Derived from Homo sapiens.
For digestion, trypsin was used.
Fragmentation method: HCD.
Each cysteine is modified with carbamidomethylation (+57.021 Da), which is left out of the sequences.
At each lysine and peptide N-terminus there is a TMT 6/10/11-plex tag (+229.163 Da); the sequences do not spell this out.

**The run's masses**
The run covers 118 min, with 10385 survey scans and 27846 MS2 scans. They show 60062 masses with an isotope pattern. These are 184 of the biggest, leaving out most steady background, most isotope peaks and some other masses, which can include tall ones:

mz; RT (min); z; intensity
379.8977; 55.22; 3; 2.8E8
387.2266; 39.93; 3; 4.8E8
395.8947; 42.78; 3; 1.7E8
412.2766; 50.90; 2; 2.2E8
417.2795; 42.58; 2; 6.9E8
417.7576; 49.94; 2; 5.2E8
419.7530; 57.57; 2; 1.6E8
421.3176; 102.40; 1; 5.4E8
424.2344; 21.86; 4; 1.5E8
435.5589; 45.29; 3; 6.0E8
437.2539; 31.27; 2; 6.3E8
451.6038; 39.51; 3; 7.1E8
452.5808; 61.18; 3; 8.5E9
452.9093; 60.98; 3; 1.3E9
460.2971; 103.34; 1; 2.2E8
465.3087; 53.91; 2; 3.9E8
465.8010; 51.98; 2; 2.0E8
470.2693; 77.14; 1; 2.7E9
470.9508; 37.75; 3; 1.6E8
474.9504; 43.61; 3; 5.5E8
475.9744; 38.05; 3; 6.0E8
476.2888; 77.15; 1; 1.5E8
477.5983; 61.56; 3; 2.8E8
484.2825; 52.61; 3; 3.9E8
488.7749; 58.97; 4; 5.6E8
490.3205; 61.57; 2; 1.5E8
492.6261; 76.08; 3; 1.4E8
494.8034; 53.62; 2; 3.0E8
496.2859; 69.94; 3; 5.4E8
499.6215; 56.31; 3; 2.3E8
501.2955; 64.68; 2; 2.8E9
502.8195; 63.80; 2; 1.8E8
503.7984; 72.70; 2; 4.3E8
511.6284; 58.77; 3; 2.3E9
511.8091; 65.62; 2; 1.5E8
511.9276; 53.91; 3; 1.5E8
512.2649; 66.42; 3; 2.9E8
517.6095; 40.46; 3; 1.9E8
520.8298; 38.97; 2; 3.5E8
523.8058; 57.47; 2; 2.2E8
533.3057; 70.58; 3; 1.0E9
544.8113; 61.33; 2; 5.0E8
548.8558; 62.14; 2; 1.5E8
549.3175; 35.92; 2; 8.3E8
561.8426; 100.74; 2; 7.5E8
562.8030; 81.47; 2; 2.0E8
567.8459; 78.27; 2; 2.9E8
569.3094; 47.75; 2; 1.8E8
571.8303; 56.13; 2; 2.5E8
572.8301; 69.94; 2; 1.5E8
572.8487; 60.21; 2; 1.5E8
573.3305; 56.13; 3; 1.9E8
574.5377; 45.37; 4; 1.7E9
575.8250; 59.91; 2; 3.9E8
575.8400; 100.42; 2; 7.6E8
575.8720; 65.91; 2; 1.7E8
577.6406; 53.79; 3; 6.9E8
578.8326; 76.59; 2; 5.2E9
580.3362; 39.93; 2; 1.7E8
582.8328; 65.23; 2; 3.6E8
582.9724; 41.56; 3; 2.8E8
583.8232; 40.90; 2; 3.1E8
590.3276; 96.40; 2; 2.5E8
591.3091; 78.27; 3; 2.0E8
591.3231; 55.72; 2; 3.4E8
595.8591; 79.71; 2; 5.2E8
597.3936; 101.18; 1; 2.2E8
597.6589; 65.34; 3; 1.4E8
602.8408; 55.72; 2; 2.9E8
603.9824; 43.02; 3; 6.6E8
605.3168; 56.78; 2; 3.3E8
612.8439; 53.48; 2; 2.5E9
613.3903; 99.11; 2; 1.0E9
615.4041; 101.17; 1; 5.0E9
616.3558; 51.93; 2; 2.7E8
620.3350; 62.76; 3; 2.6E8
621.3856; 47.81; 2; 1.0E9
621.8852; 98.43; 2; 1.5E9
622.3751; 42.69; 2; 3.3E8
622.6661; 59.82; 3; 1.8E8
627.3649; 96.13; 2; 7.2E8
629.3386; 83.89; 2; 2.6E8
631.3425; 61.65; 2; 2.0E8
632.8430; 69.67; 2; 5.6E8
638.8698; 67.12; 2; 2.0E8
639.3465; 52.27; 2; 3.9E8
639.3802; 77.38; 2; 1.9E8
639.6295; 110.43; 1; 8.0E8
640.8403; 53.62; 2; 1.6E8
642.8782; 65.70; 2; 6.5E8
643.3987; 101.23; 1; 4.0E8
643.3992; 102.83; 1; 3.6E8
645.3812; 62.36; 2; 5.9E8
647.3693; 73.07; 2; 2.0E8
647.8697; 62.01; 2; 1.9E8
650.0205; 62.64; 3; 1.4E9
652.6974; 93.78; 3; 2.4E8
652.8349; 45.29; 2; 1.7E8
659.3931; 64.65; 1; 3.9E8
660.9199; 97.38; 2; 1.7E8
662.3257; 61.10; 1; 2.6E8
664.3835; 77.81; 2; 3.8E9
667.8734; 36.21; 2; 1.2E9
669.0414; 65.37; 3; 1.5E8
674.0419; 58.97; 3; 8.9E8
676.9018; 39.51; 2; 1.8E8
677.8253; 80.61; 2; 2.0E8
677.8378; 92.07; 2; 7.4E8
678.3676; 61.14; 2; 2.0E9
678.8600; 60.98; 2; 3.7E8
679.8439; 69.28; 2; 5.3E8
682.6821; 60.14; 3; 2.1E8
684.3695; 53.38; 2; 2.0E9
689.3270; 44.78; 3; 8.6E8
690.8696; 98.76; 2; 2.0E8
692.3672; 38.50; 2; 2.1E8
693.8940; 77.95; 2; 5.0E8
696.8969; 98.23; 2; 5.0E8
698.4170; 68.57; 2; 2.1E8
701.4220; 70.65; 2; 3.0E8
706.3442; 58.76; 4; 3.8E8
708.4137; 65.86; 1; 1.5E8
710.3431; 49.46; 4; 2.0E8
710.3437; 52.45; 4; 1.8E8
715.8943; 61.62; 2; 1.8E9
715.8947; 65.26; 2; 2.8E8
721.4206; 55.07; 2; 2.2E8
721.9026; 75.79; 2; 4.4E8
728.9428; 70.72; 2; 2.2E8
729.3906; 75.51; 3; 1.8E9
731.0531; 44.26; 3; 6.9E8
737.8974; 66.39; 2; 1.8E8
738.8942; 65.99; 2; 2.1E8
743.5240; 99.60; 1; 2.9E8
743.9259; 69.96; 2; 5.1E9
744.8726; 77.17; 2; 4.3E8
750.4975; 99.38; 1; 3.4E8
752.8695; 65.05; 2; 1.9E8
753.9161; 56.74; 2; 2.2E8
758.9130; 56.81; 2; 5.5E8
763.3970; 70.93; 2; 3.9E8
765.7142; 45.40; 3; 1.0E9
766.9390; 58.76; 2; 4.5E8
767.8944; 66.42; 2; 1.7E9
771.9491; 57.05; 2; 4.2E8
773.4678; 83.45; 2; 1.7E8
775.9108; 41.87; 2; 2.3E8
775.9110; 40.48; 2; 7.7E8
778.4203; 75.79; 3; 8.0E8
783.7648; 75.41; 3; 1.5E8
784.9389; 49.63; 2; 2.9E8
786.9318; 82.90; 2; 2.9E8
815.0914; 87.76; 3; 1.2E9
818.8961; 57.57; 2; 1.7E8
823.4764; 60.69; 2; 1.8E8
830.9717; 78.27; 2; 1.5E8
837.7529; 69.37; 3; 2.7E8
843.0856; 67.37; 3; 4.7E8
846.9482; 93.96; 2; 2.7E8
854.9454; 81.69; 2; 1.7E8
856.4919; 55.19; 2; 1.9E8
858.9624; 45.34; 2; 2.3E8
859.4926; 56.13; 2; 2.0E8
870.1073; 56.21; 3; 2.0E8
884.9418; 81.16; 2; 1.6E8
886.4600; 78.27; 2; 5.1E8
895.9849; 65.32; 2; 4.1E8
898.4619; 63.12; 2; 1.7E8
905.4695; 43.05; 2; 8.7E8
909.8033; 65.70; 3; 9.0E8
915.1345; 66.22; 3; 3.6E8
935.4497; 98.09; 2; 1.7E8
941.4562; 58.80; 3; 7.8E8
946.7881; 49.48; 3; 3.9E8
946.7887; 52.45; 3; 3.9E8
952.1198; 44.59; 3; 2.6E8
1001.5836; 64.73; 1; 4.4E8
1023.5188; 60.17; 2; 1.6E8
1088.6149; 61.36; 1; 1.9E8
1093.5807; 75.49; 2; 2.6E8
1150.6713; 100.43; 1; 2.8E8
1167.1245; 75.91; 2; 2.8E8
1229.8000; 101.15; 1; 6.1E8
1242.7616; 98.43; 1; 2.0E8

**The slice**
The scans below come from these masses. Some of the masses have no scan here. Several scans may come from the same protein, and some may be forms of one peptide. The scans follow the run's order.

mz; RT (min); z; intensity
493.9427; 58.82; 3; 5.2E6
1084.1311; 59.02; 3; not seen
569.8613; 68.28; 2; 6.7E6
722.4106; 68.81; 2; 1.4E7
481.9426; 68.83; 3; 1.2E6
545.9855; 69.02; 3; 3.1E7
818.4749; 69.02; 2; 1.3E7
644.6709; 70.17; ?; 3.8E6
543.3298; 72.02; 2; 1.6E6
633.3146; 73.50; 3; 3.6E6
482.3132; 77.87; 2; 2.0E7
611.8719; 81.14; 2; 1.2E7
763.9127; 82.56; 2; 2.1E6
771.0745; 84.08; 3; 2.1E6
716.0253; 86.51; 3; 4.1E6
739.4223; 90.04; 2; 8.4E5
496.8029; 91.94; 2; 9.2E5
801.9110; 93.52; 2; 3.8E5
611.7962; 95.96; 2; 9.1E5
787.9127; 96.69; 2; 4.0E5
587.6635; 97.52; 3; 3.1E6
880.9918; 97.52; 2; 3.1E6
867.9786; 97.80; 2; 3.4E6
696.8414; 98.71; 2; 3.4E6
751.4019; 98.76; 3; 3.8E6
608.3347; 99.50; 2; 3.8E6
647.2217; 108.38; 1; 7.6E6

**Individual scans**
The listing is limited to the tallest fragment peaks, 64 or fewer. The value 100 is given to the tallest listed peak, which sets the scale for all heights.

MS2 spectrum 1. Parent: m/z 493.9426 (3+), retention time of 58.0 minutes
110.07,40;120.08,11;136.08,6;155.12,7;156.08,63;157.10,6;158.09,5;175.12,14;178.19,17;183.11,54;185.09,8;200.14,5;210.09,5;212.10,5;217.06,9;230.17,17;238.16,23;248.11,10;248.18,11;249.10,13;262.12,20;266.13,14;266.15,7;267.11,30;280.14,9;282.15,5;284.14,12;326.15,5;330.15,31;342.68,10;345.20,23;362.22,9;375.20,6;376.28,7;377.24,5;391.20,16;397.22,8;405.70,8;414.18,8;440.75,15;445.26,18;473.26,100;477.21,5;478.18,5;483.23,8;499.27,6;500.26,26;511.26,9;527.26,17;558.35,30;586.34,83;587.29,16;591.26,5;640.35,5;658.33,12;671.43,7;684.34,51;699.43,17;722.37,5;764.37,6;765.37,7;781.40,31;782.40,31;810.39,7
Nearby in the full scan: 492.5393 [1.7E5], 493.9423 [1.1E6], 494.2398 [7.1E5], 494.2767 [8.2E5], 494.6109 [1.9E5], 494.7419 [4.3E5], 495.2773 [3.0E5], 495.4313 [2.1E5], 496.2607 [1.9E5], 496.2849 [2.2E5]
Proposed sequence: DQLLPPSPNNR
Est. probability: 0.99
From: Collagen alpha-1(VI) chain (COL6A1, P12109)
Peaks accounted for: int PS-CO (157.10), y1-NH3 (158.09), y1 (175.12), int PS (185.09), int PN (212.10), intact tag (230.17), int PPS (282.15), int PNN (326.15), y6 2+ (342.68), b1 (345.20), y7 2+ (391.20), a2 (445.26), b2 (473.26), y4-NH3 (483.23), y4 (500.26), a3 (558.35), b3 (586.34), y5 (587.29), a4 (671.43), y6 (684.34), b4 (699.43), y7-NH3 (764.37), y7 (781.40), y7 isotope (782.40)

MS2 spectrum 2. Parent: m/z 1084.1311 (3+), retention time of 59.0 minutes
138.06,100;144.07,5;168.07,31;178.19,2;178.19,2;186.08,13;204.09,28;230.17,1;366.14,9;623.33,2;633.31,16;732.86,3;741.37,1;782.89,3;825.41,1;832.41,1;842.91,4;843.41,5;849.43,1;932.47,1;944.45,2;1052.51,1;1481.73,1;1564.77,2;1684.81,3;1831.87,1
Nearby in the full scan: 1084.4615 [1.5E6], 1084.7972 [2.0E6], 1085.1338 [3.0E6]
Proposed sequence: unknown

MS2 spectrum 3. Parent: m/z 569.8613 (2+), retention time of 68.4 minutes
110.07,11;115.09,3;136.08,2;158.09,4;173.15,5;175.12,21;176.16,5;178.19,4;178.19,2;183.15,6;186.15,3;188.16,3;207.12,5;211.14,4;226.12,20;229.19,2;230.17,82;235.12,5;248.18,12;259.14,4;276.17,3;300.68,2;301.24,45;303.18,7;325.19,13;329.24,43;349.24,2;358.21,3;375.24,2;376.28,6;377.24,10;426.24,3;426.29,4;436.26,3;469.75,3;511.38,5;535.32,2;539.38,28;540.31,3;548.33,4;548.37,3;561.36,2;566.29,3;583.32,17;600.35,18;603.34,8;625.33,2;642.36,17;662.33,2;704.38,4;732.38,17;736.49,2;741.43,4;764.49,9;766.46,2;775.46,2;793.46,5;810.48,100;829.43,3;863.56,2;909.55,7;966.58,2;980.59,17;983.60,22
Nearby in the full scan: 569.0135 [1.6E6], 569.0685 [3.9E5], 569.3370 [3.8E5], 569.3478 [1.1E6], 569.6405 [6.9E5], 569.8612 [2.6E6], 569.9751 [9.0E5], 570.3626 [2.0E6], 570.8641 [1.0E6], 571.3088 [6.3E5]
Proposed sequence: VPIPQVTR
Est. probability: 0.99
From: Ribosome-recycling factor, mitochondrial (MRRF, Q96E11)
Peaks accounted for: y1-NH3 (158.09), y1 (175.12), int PI-CO (183.15), int PI (211.14), int PQ (226.12), intact tag (230.17), y2-NH3 (259.14), y2 (276.17), y5 2+ (300.68), a1 (301.24), int PQV (325.19), b1 (329.24), y3-NH3 (358.21), y3 (375.24), int PQVT (426.24), b2 (426.29), int PIPQ (436.26), a3 (511.38), int PIPQV (535.32), b3 (539.38), y5-NH3 (583.32), y5 (600.35), a5 (736.49), b5 (764.49), y7-NH3 (793.46), y7 (810.48), b6 (863.56)

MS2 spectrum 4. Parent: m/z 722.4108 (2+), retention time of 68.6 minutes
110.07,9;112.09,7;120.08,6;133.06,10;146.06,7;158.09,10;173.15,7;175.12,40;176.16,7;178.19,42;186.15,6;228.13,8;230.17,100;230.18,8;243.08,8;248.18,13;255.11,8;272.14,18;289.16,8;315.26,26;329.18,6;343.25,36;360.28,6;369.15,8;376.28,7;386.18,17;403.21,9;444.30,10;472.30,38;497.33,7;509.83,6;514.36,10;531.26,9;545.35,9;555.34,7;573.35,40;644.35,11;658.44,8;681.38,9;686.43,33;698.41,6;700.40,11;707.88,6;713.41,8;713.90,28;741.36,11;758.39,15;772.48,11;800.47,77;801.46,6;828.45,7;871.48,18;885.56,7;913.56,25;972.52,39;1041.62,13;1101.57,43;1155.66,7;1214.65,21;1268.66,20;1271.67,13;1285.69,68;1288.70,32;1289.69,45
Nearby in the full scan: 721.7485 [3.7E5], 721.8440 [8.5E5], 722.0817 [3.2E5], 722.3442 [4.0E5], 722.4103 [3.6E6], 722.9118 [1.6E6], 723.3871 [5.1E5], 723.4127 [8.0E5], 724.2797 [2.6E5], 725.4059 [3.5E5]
Proposed sequence: LETLNLQNNR
Est. probability: 0.99
From: Podocan (PODN, Q7Z5L7)
Peaks accounted for: Imm-R-NH3 (112.09), y1-NH3 (158.09), y1 (175.12), int LN (228.13), intact tag (230.17), y2-NH3 (272.14), y2 (289.16), a1 (315.26), int TLN (329.18), b1 (343.25), y3-NH3 (386.18), y3 (403.21), a2 (444.30), b2 (472.30), y4 (531.26), a3 (545.35), b3-H2O (555.34), b3 (573.35), y5 (644.35), a4 (658.44), b4 (686.43), precursor-H2O 2+ (713.41), precursor-NH3 2+ (713.90), y6-NH3 (741.36), y6 (758.39), a5 (772.48), b5 (800.47), y7 (871.48), a6 (885.56), b6 (913.56), y8 (972.52), b7 (1041.62), y9 (1101.57), b8 (1155.66)

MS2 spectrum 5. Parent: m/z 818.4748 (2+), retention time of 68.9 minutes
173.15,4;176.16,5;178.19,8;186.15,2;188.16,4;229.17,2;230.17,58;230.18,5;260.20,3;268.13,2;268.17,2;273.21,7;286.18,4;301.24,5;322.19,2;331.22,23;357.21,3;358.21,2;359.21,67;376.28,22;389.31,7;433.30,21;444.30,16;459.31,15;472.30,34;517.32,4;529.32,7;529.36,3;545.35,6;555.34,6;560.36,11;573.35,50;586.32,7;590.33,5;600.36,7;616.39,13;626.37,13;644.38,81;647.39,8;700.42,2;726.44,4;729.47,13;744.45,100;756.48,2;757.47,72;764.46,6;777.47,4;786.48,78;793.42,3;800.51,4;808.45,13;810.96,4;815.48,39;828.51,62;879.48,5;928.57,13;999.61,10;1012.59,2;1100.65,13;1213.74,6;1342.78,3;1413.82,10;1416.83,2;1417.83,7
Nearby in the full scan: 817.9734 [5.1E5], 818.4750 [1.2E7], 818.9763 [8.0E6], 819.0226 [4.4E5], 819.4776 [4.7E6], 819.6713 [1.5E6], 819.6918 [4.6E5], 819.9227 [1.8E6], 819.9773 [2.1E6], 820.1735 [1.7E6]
Proposed sequence: EITALAPSTM[Oxidation]K
Est. probability: 0.99
From: Actin, cytoplasmic 1 (ACTB, P60709) (or a close relative)
Peaks accounted for: intact tag (230.17), int ITA-H2O (268.17), int ITA (286.18), a1 (331.22), int TALA (357.21), b1 (359.21), y1 (376.28), a2 (444.30), y2-CH4SO (459.31), b2 (472.30), a3 (545.35), b3-H2O (555.34), y3-CH4SO (560.36), b3 (573.35), a4 (616.39), b4-H2O (626.37), b4 (644.38), y4-CH4SO (647.39), a5 (729.47), y5-CH4SO (744.45), b5 (757.47), precursor-CH4SO 2+ (786.48), a6 (800.51), y5 (808.45), y6-CH4SO (815.48), b6 (828.51), y6 (879.48), y7-CH4SO (928.57), y8-CH4SO (999.61), b8 (1012.59), y9-CH4SO (1100.65), y10-CH4SO (1213.74)

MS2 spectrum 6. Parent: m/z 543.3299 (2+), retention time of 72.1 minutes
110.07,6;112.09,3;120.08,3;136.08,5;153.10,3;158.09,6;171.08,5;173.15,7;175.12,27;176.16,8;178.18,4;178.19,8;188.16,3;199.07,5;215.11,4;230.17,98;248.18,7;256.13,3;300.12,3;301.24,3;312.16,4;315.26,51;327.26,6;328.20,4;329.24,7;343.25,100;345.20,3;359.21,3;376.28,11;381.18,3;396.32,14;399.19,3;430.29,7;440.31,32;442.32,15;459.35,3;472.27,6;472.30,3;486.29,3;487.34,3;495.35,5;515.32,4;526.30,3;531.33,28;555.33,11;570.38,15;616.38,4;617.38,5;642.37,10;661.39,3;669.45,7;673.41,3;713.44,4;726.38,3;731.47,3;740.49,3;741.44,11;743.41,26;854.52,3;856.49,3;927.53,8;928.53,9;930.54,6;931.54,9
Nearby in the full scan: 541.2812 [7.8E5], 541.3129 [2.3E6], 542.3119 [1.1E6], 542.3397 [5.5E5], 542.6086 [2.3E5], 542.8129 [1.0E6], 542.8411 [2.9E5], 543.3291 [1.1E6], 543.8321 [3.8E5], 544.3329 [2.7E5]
Proposed sequence: LPN[Deamidated]SVLGR
Est. probability: 0.99
From: EH domain-containing protein 2 (EHD2, Q9NZN4)
Peaks accounted for: Imm-R-NH3 (112.09), y1-NH3 (158.09), y1 (175.12), y2-NH3 (215.11), intact tag (230.17), int PN[Deamidated]S (300.12), a1 (315.26), y3-NH3 (328.20), b1 (343.25), int PN[Deamidated]SV (399.19), b2 (440.31), y5 (531.33), b3 (555.33), b4 (642.37), a5 (713.44), y7-NH3 (726.38), b5 (741.44), y7 (743.41), b6 (854.52)

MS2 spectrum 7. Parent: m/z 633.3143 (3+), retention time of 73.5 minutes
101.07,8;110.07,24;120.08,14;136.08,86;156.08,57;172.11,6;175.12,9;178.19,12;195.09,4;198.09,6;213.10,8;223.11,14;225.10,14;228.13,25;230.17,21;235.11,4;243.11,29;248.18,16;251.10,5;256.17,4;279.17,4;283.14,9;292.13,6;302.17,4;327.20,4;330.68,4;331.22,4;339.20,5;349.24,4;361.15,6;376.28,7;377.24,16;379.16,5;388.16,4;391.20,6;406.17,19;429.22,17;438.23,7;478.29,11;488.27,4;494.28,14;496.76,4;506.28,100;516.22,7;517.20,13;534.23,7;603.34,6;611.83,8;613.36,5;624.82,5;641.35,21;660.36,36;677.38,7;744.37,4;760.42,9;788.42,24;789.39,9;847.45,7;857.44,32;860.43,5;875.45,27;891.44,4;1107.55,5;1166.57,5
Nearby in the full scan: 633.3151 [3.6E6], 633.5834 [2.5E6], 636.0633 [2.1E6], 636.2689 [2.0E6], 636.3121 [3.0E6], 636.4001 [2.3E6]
Proposed sequence: FEPGQSYAGVVQYSH
Est. probability: 0.99
From: Collagen alpha-1(VI) chain (COL6A1, P12109)
Peaks accounted for: Imm-Q (101.07), Imm-H (110.07), Imm-F (120.08), Imm-Y (136.08), y1 (156.08), int SY-CO (223.11), y2-H2O (225.10), int VQ (228.13), intact tag (230.17), int YA (235.11), y2 (243.11), int SY (251.10), int GVV (256.17), int PGQ (283.14), int QY (292.13), int VVQ (327.20), a1 (349.24), int QSY-H2O (361.15), b1 (377.24), int QSY (379.16), y3-H2O (388.16), int VQY (391.20), y3 (406.17), a2 (478.29), b2-H2O (488.27), b2 (506.28), y4-H2O (516.22), y4-NH3 (517.20), y4 (534.23), b3 (603.34), b4 (660.36), a5 (760.42), b5 (788.42), y7 (789.39), a6 (847.45), b6-H2O (857.44), y8 (860.43), b6 (875.45), b9 (1166.57)

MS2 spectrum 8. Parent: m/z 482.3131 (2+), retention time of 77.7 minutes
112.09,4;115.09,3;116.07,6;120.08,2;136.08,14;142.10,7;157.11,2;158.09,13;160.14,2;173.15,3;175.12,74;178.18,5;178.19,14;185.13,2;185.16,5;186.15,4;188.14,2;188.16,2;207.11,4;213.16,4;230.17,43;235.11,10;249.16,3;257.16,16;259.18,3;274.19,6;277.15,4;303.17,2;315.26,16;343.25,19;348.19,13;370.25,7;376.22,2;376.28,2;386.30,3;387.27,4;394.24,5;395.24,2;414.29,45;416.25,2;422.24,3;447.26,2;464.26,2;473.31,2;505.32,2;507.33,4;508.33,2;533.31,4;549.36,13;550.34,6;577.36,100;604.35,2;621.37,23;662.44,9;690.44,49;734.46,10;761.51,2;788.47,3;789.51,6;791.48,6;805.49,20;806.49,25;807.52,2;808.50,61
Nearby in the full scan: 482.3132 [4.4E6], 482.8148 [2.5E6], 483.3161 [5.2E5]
Proposed sequence: not identified

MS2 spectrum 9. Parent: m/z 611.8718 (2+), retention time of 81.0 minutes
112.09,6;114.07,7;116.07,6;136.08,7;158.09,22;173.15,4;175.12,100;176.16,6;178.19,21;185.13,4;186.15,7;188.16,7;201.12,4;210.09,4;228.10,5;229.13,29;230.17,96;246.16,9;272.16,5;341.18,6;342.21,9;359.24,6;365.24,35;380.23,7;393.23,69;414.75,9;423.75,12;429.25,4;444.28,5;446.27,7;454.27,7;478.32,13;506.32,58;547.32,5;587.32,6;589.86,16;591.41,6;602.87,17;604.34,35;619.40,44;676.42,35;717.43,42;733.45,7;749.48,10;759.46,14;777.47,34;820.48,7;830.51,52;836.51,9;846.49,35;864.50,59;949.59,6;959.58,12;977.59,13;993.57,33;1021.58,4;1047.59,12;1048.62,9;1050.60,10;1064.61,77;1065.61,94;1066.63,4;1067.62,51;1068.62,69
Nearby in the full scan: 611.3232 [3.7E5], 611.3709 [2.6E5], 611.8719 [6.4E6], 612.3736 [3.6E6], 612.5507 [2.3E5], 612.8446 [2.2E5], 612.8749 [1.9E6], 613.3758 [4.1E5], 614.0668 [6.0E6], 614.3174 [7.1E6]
Proposed sequence: YLLGTSLAR
Est. probability: 0.99
From: Argininosuccinate synthase (ASS1, P00966)
Peaks accounted for: Imm-R-NH3 (112.09), Imm-Y (136.08), y1-NH3 (158.09), y1 (175.12), int LA (185.13), int SL (201.12), y2-NH3 (229.13), intact tag (230.17), y2 (246.16), int LGT (272.16), y3-NH3 (342.21), y3 (359.24), a1 (365.24), b1 (393.23), y4-NH3 (429.25), y4 (446.27), a2 (478.32), b2 (506.32), y5 (547.32), y6-NH3 (587.32), a3 (591.41), precursor-H2O 2+ (602.87), y6 (604.34), b3 (619.40), b4 (676.42), y7 (717.43), a5 (749.48), b5-H2O (759.46), b5 (777.47), y8 (830.51), a6 (836.51), b6-H2O (846.49), b6 (864.50), a7 (949.59), b7-H2O (959.58), b7 (977.59), b8 (1048.62)

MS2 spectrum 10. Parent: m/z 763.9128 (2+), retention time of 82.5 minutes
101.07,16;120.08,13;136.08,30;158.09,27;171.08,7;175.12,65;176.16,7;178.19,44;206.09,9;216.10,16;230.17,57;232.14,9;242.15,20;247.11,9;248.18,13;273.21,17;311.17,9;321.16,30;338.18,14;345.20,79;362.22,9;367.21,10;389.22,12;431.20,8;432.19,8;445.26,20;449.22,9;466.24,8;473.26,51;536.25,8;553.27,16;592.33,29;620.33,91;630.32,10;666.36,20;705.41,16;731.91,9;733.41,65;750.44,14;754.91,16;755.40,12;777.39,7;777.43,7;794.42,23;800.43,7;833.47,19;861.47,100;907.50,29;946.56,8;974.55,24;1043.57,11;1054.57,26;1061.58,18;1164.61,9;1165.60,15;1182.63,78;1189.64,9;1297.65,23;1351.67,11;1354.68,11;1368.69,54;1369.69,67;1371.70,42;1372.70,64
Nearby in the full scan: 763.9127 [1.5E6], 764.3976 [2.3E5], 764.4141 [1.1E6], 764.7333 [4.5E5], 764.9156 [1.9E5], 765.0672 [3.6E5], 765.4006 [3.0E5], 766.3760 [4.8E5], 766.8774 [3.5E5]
Proposed sequence: DQFLQLSQYR
Est. probability: 0.99
From: GDH/6PGL endoplasmic bifunctional protein (H6PD, O95479)
Peaks accounted for: Imm-Q (101.07), Imm-F (120.08), Imm-Y (136.08), y1-NH3 (158.09), y1 (175.12), int SQ (216.10), intact tag (230.17), int LQ (242.15), y2-NH3 (321.16), y2 (338.18), b1 (345.20), int QFL (389.22), a2 (445.26), y3-NH3 (449.22), y3 (466.24), b2 (473.26), y4-NH3 (536.25), y4 (553.27), a3 (592.33), b3 (620.33), y5 (666.36), a4 (705.41), b4 (733.41), precursor-H2O 2+ (754.91), precursor-NH3 2+ (755.40), y6-NH3 (777.39), y6 (794.42), a5 (833.47), b5 (861.47), y7 (907.50), a6 (946.56), b6 (974.55), b7-H2O (1043.57), y8 (1054.57), b7 (1061.58), y9-H2O (1164.61), y9-NH3 (1165.60), y9 (1182.63), b8 (1189.64)

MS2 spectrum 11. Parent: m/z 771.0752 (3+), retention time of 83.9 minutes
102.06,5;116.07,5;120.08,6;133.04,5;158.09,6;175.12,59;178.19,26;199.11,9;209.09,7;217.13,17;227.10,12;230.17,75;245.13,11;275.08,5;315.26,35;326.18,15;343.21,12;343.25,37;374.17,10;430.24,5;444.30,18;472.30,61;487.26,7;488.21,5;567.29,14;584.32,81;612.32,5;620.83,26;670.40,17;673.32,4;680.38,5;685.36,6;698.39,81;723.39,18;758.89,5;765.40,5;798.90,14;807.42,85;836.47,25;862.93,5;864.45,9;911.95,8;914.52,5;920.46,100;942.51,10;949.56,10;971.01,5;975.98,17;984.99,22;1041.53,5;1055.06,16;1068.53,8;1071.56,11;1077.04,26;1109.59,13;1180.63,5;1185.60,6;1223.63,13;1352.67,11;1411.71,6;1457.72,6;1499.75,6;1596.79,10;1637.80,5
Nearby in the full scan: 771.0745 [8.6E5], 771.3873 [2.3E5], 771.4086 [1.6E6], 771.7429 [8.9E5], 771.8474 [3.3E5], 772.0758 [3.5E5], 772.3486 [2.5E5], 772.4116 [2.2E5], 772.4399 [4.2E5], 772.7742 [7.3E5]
Proposed sequence: IEPEPFENCLLRPGSPAR
Est. probability: 0.99
From: Glutathione synthetase (GSS, P48637)
Peaks accounted for: Imm-E (102.06), Imm-F (120.08), Imm-C(cam) (133.04), y1-NH3 (158.09), y1 (175.12), int EP-CO (199.11), int EP-H2O (209.09), int PF-CO (217.13), int EP (227.10), intact tag (230.17), int PF (245.13), int NC (275.08), a1 (315.26), y3-NH3 (326.18), y3 (343.21), b1 (343.25), int EPF (374.17), y4 (430.24), a2 (444.30), b2 (472.30), y5 (487.26), int PFEN (488.21), y6-NH3 (567.29), y6 (584.32), y11-NH3 2+ (612.32), y11 2+ (620.83), a4 (670.40), b4-H2O (680.38), y12 2+ (685.36), b4 (698.39), y7-NH3 (723.39), y13 2+ (758.89), precursor-NH3 3+ (765.40), y14-NH3 2+ (798.90), y14 2+ (807.42), y8-NH3 (836.47), y15-H2O 2+ (862.93), b12 2+ (864.45), y16-NH3 2+ (911.95), a6 (914.52), y16 2+ (920.46), b6 (942.51), y9-NH3 (949.56), b7 (1071.56), y10-NH3 (1109.59), b8 (1185.60), y11-NH3 (1223.63), y12-NH3 (1352.67), y13-NH3 (1499.75), y14-NH3 (1596.79)

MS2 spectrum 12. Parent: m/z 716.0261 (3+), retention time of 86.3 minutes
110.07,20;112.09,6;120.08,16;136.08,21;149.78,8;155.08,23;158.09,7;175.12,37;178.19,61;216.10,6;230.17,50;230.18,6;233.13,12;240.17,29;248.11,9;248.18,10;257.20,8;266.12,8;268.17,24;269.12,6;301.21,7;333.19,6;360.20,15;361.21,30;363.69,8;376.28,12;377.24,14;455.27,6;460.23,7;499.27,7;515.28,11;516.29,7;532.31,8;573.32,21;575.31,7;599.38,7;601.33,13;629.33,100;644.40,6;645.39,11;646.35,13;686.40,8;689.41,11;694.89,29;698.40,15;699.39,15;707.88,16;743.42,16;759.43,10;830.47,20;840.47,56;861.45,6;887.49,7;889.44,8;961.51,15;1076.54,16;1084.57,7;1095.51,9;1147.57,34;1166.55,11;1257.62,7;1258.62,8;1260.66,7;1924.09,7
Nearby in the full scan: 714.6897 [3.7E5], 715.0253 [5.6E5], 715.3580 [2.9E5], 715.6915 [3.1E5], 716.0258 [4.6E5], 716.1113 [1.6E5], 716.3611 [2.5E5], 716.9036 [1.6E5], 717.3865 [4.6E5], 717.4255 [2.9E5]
Proposed sequence: MPGNPYSSNEPGIGPLMR
Est. probability: 0.99
From: E3 ubiquitin-protein ligase UBR4 (UBR4, Q5T4S7)
Peaks accounted for: Imm-R-NH3 (112.09), Imm-Y (136.08), y1-NH3 (158.09), y1 (175.12), intact tag (230.17), int PGI (268.17), int PGN (269.12), b1 (361.21), y4-NH3 (499.27), b3 (515.28), y4 (516.29), y5 (573.32), a4 (601.33), b4 (629.33), y6 (686.40), y7 (743.42), y8 (840.47), a6 (861.45), b6 (889.44), y12 (1257.62), y12 isotope (1258.62)

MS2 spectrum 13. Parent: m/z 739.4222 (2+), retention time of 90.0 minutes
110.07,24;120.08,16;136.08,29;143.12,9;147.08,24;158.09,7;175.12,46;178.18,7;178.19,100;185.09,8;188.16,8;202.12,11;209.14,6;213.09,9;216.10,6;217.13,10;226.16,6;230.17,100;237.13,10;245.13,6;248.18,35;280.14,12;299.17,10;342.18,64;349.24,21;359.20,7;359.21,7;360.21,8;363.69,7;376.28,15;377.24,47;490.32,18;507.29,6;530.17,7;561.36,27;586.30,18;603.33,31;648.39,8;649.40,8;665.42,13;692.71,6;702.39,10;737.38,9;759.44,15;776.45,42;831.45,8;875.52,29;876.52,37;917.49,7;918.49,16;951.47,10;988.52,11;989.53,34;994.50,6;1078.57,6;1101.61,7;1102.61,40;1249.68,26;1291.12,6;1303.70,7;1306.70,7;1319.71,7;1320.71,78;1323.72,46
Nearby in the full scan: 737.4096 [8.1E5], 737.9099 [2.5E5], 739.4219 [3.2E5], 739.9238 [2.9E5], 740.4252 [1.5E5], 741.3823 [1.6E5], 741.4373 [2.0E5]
Proposed sequence: FLASQVPFPSR
Est. probability: 0.99
From: 3-hydroxyacyl-CoA dehydrogenase type-2 (HSD17B10, Q99714)
Peaks accounted for: Imm-F (120.08), y1-NH3 (158.09), y1 (175.12), intact tag (230.17), y2-NH3 (245.13), y3-NH3 (342.18), a1 (349.24), y3 (359.20), b1 (377.24), b2 (490.32), b3 (561.36), y5-NH3 (586.30), y5 (603.33), b4 (648.39), y6 (702.39), b5 (776.45), b6 (875.52), y8 (917.49), y9 (988.52), y10 (1101.61), b8-NH3 (1102.61)

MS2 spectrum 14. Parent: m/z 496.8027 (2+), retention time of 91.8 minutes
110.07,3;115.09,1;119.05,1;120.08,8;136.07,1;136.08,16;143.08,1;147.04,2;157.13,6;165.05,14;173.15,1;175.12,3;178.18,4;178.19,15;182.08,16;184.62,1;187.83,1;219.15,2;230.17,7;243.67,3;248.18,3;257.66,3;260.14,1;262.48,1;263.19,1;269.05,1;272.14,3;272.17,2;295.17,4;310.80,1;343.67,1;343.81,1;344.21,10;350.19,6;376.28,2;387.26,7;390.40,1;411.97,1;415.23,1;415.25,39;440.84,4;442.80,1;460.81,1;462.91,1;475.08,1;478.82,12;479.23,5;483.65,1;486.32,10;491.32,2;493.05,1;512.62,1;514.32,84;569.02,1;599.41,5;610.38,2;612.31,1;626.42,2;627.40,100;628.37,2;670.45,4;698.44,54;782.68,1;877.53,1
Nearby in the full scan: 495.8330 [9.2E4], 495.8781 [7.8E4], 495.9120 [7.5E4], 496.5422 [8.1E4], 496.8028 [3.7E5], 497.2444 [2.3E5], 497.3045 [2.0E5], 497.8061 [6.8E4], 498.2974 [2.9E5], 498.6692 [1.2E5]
Proposed sequence: NAVLAIY
Est. probability: 0.98
From: Coatomer subunit beta (COPB1, P53618)
Peaks accounted for: Imm-Y (136.08), y1 (182.08), intact tag (230.17), y2 (295.17), b1 (344.21), a2 (387.26), b2 (415.25), a3 (486.32), b3 (514.32), a4 (599.41), b4-NH3 (610.38), b4 (627.40), a5 (670.45), b5 (698.44)

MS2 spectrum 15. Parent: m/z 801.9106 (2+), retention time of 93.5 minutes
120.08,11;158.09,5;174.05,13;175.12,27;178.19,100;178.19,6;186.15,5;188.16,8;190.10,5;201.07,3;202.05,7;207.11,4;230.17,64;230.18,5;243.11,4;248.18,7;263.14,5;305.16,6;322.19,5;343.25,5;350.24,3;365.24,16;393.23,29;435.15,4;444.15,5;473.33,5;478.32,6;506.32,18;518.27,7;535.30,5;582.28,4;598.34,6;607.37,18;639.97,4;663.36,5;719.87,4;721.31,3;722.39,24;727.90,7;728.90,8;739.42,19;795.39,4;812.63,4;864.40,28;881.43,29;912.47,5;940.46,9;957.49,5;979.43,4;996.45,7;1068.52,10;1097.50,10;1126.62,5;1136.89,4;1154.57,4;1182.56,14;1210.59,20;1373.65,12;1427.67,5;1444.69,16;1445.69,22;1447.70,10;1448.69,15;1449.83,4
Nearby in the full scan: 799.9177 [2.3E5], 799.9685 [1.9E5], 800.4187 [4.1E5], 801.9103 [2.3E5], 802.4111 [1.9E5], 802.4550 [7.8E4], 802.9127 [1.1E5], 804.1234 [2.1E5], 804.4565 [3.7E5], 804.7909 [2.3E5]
Proposed sequence: YITDW[Dioxidation]QNVFR
Est. probability: 0.90
From: Programmed cell death protein 6 (PDCD6, O75340)
Peaks accounted for: Imm-F (120.08), y1-NH3 (158.09), y1 (175.12), intact tag (230.17), int QN (243.11), y2-NH3 (305.16), y2 (322.19), a1 (365.24), b1 (393.23), int TDW[Dioxidation] (435.15), a2 (478.32), b2 (506.32), y4-NH3 (518.27), y4 (535.30), b3 (607.37), y5 (663.36), b4 (722.39), y6-NH3 (864.40), y6 (881.43), a5 (912.47), b5 (940.46), y7-NH3 (979.43), y7 (996.45), b6 (1068.52), y8 (1097.50), a7 (1154.57), b7 (1182.56), y9 (1210.59)

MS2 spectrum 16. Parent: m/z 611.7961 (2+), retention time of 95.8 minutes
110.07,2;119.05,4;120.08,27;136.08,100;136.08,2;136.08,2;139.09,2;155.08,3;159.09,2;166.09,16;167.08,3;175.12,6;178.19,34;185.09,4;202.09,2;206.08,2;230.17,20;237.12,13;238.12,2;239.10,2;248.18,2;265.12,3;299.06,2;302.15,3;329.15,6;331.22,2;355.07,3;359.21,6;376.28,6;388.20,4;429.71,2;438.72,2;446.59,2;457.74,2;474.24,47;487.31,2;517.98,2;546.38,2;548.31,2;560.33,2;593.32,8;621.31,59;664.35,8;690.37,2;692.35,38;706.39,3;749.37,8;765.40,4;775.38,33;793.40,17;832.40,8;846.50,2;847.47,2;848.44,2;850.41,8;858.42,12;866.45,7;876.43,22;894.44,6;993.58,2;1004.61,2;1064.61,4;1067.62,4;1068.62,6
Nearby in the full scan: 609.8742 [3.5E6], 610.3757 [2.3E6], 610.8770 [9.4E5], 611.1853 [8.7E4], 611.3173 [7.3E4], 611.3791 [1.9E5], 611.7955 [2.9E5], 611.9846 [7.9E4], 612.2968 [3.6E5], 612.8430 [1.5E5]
Proposed sequence: EDFATTYF
Est. probability: 0.99
From: Podocan (PODN, Q7Z5L7)
Peaks accounted for: Imm-F (120.08), Imm-Y (136.08), y1 (166.09), intact tag (230.17), int TY-CO (237.12), int TY (265.12), y2 (329.15), a1 (331.22), b1 (359.21), b2 (474.24), a3 (593.32), b3 (621.31), a4 (664.35), b4 (692.35), a5 (765.40), b5-H2O (775.38), b5 (793.40), a6 (866.45), b6-H2O (876.43), b6 (894.44)

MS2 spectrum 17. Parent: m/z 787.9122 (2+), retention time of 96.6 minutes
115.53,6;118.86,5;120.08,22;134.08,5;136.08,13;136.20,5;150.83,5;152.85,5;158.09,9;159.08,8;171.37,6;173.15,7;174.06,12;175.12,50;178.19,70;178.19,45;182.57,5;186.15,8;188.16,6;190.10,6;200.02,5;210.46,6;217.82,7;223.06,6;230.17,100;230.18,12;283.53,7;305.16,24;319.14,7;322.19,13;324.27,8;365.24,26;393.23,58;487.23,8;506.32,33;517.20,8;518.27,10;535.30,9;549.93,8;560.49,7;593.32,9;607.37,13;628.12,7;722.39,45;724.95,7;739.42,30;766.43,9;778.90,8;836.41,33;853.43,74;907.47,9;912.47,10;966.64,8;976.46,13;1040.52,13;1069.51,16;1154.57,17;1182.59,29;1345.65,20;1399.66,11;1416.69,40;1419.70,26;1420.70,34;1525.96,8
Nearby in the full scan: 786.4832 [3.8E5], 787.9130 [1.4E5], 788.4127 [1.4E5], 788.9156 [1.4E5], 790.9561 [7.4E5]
Against scan 15, the neutral mass is about 28.00 Da lighter. Shared peaks include that scan's b1, b2, b3, b4, y1, y2 and y4. Moved by the same mass: that scan's b5 to 912.47, b6 to 1040.52, b7 to 1154.57, y6 to 853.43, y8 to 1069.51.
Proposed sequence: YITDW[Trp->Kynurenin]QNVFR
Est. probability: 0.90
From: Programmed cell death protein 6 (PDCD6, O75340)
Peaks accounted for: Imm-F (120.08), Imm-Y (136.08), y1-NH3 (158.09), y1 (175.12), intact tag (230.17), y2-NH3 (305.16), int W[Trp->Kynurenin]Q (319.14), y2 (322.19), a1 (365.24), b1 (393.23), b2 (506.32), y4-NH3 (518.27), y4 (535.30), b3 (607.37), b4 (722.39), precursor-H2O 2+ (778.90), y6-NH3 (836.41), y6 (853.43), b5 (912.47), b6 (1040.52), y8 (1069.51), b7 (1154.57), y9 (1182.59)

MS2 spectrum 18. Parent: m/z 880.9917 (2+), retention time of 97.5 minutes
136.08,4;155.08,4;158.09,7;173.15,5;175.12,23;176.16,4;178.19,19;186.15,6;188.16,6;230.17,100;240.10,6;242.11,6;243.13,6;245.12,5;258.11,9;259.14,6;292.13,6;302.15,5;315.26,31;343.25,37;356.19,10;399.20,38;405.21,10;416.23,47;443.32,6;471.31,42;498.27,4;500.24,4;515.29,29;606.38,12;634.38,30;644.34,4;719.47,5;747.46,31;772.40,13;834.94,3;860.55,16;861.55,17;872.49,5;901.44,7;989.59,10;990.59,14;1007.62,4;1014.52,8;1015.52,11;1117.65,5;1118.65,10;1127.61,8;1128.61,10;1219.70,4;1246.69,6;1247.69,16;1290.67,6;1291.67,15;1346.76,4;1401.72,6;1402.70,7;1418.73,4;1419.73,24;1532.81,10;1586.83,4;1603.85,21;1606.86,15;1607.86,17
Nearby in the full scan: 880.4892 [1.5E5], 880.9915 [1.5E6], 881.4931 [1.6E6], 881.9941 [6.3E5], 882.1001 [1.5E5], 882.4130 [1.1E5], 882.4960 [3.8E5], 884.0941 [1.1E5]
Proposed sequence: IQYLLEQEVPGSR
Est. probability: 0.99
From: EH domain-containing protein 2 (EHD2, Q9NZN4)
Peaks accounted for: Imm-Y (136.08), int PG (155.08), y1-NH3 (158.09), y1 (175.12), intact tag (230.17), int EQ-H2O (240.10), int PGS (242.11), int LE (243.13), y2-NH3 (245.12), int EQ (258.11), int QY (292.13), y3-NH3 (302.15), a1 (315.26), b1 (343.25), y4-NH3 (399.20), int QYL (405.21), y4 (416.23), a2 (443.32), b2 (471.31), y5-NH3 (498.27), int LEQE (500.24), y5 (515.29), a3 (606.38), b3 (634.38), y6 (644.34), a4 (719.47), b4 (747.46), y7 (772.40), b5 (860.55), b5 isotope (861.55), y8 (901.44), b6 (989.59), y9 (1014.52), b7 (1117.65), y10 (1127.61), y10 isotope (1128.61), b8 (1246.69), y11 (1290.67), y12-NH3 (1401.72), y12 (1418.73)

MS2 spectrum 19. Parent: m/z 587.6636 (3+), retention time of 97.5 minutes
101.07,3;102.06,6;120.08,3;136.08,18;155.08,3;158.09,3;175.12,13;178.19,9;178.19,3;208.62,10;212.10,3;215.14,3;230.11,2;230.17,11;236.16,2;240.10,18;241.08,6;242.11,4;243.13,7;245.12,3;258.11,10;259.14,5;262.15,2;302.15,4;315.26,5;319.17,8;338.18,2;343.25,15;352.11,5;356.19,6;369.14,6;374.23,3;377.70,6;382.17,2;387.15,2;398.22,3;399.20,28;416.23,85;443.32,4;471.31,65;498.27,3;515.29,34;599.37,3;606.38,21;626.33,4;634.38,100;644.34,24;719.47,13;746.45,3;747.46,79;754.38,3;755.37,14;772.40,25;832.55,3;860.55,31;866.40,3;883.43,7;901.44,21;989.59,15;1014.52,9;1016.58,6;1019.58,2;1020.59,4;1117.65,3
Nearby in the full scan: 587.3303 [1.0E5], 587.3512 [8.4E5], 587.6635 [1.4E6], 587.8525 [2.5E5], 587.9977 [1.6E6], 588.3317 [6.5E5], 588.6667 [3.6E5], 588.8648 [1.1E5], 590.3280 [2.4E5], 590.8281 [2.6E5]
Same neutral mass as scan 18, in a different charge state and at about the same time. The peaks in common include that scan's b7, y1, y4, y5, y6, y7, y8 and y9.
Proposed sequence: IQYLLEQEVPGSR
Est. probability: 0.99
From: EH domain-containing protein 2 (EHD2, Q9NZN4)
Peaks accounted for: Imm-Q (101.07), Imm-E (102.06), Imm-Y (136.08), int PG (155.08), y1-NH3 (158.09), y1 (175.12), y4 2+ (208.62), int LE-CO (215.14), int EQ-CO (230.11), intact tag (230.17), int EQ-H2O (240.10), int PGS (242.11), int LE (243.13), y2-NH3 (245.12), int EQ (258.11), y2 (262.15), y3-NH3 (302.15), a1 (315.26), y3 (319.17), b1 (343.25), int EQE-H2O (369.14), y7-H2O 2+ (377.70), int EQE (387.15), y4-H2O (398.22), y4-NH3 (399.20), y4 (416.23), a2 (443.32), b2 (471.31), y5-NH3 (498.27), y5 (515.29), a3 (606.38), y6-H2O (626.33), b3 (634.38), y6 (644.34), a4 (719.47), b4 (747.46), y7-H2O (754.38), y7-NH3 (755.37), y7 (772.40), a5 (832.55), b5 (860.55), y8-H2O (883.43), y8 (901.44), b6 (989.59), y9 (1014.52), b7 (1117.65)

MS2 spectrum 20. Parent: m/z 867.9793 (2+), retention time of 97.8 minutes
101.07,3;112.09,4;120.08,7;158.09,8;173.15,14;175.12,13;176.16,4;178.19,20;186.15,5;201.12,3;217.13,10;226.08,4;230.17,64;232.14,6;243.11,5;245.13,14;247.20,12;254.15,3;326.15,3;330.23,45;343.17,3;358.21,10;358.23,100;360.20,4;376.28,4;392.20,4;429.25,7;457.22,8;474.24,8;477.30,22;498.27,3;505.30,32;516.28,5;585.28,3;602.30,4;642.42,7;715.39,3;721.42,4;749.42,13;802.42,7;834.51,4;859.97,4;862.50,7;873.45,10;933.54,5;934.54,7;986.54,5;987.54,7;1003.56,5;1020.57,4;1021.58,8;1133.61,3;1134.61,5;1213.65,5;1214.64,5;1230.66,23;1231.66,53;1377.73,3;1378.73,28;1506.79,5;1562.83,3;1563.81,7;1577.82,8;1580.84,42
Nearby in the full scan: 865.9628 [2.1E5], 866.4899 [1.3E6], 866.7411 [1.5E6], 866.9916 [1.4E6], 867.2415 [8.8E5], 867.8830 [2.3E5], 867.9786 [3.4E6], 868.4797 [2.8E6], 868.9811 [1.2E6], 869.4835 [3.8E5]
Proposed sequence: QFPFLASIQNQGR
Est. probability: 0.99
From: Azurocidin (AZU1, P20160)
Peaks accounted for: Imm-Q (101.07), Imm-R-NH3 (112.09), Imm-F (120.08), y1-NH3 (158.09), y1 (175.12), int SI (201.12), int FP-CO (217.13), intact tag (230.17), y2 (232.14), int QN (243.11), int FP (245.13), a1 (330.23), y3-NH3 (343.17), int PFL (358.21), b1 (358.23), y3 (360.20), int FPF (392.20), int PFLA (429.25), y4-NH3 (457.22), y4 (474.24), a2 (477.30), b2 (505.30), int PFLAS (516.28), y5-NH3 (585.28), y5 (602.30), y6 (715.39), a4 (721.42), b4 (749.42), y7 (802.42), a5 (834.51), b5 (862.50), y8 (873.45), b6 (933.54), y9 (986.54), b7 (1020.57), y10 (1133.61), y11 (1230.66), y12 (1377.73)

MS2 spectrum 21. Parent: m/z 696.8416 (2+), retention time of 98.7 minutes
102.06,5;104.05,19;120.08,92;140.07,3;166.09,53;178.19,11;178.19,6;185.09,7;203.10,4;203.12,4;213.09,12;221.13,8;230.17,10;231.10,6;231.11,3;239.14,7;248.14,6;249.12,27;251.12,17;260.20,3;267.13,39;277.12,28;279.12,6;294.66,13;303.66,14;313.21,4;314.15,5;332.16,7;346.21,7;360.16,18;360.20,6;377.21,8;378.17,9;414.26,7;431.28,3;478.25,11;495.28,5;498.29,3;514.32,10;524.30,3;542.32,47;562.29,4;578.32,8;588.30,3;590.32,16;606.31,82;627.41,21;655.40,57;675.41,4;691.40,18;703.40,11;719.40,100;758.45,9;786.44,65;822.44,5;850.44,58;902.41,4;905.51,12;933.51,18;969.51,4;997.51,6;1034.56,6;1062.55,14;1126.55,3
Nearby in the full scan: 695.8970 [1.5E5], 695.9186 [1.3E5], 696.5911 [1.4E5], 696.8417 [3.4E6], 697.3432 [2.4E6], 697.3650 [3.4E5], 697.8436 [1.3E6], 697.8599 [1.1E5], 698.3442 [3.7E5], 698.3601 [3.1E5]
Proposed sequence: M[Oxidation]TQIMFETF
Est. probability: 0.99
From: Actin, cytoplasmic 1 (ACTB, P60709) (or a close relative)
Peaks accounted for: Imm-E (102.06), Imm-M (104.05), Imm-F (120.08), y1 (166.09), int ET-CO (203.10), int ET-H2O (213.09), intact tag (230.17), int ET (231.10), y2-H2O (249.12), int MF-CO (251.12), y2 (267.13), int FE (277.12), int MF (279.12), b1 (377.21), y3-H2O (378.17), b2-CH4SO (414.26), b2 (478.25), b3-CH4SO (542.32), a3 (578.32), b3-H2O (588.30), b3 (606.31), b4-CH4SO (655.40), a4 (691.40), b4 (719.40), b5-CH4SO (786.44), a5 (822.44), b5 (850.44), b6-CH4SO (933.51), a6 (969.51), b6 (997.51), b7-CH4SO (1062.55), b7 (1126.55)

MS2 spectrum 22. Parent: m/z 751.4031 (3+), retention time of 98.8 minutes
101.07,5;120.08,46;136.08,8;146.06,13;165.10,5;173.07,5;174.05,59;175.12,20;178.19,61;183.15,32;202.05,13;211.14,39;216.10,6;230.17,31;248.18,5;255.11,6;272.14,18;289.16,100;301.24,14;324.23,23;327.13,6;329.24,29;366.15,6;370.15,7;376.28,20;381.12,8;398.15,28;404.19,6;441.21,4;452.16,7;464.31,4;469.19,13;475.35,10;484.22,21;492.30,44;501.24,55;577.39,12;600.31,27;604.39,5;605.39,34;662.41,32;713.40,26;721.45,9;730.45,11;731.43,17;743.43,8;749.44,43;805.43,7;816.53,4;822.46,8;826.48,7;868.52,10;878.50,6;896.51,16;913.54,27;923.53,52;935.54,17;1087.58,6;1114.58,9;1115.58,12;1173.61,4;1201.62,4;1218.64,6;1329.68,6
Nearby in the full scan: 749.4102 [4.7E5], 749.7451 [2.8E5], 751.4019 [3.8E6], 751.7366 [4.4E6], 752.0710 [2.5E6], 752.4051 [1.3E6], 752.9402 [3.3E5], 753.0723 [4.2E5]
Proposed sequence: VYIGSFW[Dioxidation]SQPLLVPDNR
Est. probability: 0.90
From: EH domain-containing protein 2 (EHD2, Q9NZN4)
Peaks accounted for: Imm-Q (101.07), Imm-F (120.08), Imm-Y (136.08), y1 (175.12), int PL-CO (183.15), int PL (211.14), int SQ (216.10), intact tag (230.17), y2-NH3 (272.14), y2 (289.16), a1 (301.24), int PLL (324.23), int PDN (327.13), b1 (329.24), int FW[Dioxidation] (366.15), y3 (404.19), a2 (464.31), y4-NH3 (484.22), b2 (492.30), y4 (501.24), a3 (577.39), y5 (600.31), b3 (605.39), b4 (662.41), y6 (713.40), a5 (721.45), b5-H2O (731.43), b5 (749.44), y7 (826.48), a6 (868.52), b6-H2O (878.50), b6 (896.51), y8 (923.53), b7 (1114.58), b7 isotope (1115.58), a8 (1173.61), b8 (1201.62), b9 (1329.68)

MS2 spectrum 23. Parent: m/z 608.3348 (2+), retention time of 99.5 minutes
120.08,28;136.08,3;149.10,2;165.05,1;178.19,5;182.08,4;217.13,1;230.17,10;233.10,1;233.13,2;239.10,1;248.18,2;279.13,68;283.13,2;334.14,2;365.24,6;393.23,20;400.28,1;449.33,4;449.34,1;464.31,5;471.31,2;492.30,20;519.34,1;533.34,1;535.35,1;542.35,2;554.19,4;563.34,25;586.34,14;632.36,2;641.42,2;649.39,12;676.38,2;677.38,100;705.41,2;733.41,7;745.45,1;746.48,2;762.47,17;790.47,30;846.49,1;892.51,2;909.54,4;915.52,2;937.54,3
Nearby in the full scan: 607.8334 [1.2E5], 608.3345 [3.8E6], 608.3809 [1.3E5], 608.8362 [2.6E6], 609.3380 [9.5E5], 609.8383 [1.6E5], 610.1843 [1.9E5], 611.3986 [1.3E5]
Proposed sequence: YVANIFPY
Est. probability: 0.95
Alternative assignments: YVANLFPY - 0.05
I/L variants: identical fragment masses.
From: Inorganic pyrophosphatase (PPA1, Q15181) (or a close relative)
Peaks accounted for, assuming the first: Imm-F (120.08), Imm-Y (136.08), y1 (182.08), intact tag (230.17), y2 (279.13), a1 (365.24), b1 (393.23), a2 (464.31), b2 (492.30), a3 (535.35), b3 (563.34), a4 (649.39), b4 (677.38), a5 (762.47), b5 (790.47), a6 (909.54), b6 (937.54)

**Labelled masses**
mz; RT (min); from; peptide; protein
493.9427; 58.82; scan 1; DQLLPPSPNNR; COL6A1
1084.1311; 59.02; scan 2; unlabelled; -
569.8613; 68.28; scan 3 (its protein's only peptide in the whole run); VPIPQVTR; MRRF (rests on one peptide)
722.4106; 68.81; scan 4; LETLNLQNNR; PODN
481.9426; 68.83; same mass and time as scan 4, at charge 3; LETLNLQNNR; PODN
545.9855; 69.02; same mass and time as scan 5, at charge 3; EITALAPSTM[Oxidation]K; ACTB (or a close relative)
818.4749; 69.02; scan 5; EITALAPSTM[Oxidation]K; ACTB (or a close relative)
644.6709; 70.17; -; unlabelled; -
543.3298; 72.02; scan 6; LPN[Deamidated]SVLGR; EHD2
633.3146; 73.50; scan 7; FEPGQSYAGVVQYSH; COL6A1
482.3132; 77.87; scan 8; unlabelled; -
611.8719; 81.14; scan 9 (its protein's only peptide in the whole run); YLLGTSLAR; ASS1 (rests on one peptide)
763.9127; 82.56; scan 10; DQFLQLSQYR; H6PD
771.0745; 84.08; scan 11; IEPEPFENCLLRPGSPAR; GSS
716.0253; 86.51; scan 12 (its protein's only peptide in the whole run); MPGNPYSSNEPGIGPLMR; UBR4 (rests on one peptide)
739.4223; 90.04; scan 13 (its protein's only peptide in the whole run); FLASQVPFPSR; HSD17B10 (rests on one peptide)
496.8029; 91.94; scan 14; NAVLAIY; COPB1
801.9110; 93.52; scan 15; YITDW[Dioxidation]QNVFR; PDCD6
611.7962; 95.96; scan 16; EDFATTYF; PODN
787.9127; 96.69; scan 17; YITDW[Trp->Kynurenin]QNVFR; PDCD6
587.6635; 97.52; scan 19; IQYLLEQEVPGSR; EHD2
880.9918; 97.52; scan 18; IQYLLEQEVPGSR; EHD2
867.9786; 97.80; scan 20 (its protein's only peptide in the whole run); QFPFLASIQNQGR; AZU1 (rests on one peptide)
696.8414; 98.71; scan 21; M[Oxidation]TQIMFETF; ACTB (or a close relative)
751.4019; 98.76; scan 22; VYIGSFW[Dioxidation]SQPLLVPDNR; EHD2
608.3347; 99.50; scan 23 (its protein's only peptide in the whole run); YVANIFPY; PPA1 (or a close relative) (rests on one peptide)
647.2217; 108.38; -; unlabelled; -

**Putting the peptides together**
- Scans 1 and 7: 2 peptides of Collagen alpha-1(VI) chain (COL6A1, P12109). These scans cover residues 653-667 and 712-722 of its 1028 residues.
- Scans 4 and 16: 2 peptides of Podocan (PODN, Q7Z5L7). These scans cover residues 122-131 and 398-405 of its 613 residues.
- Scans 5 and 21: 2 peptides of Actin, cytoplasmic 1 (ACTB, P60709). These scans cover residues 119-127 and 316-326 of its 375 residues. Each could also come from a close relative.
- Scans 6, 18, 19 and 22: 3 peptides of EH domain-containing protein 2 (EHD2, Q9NZN4). These scans cover residues 75-87, 252-268 and 481-488 of its 543 residues.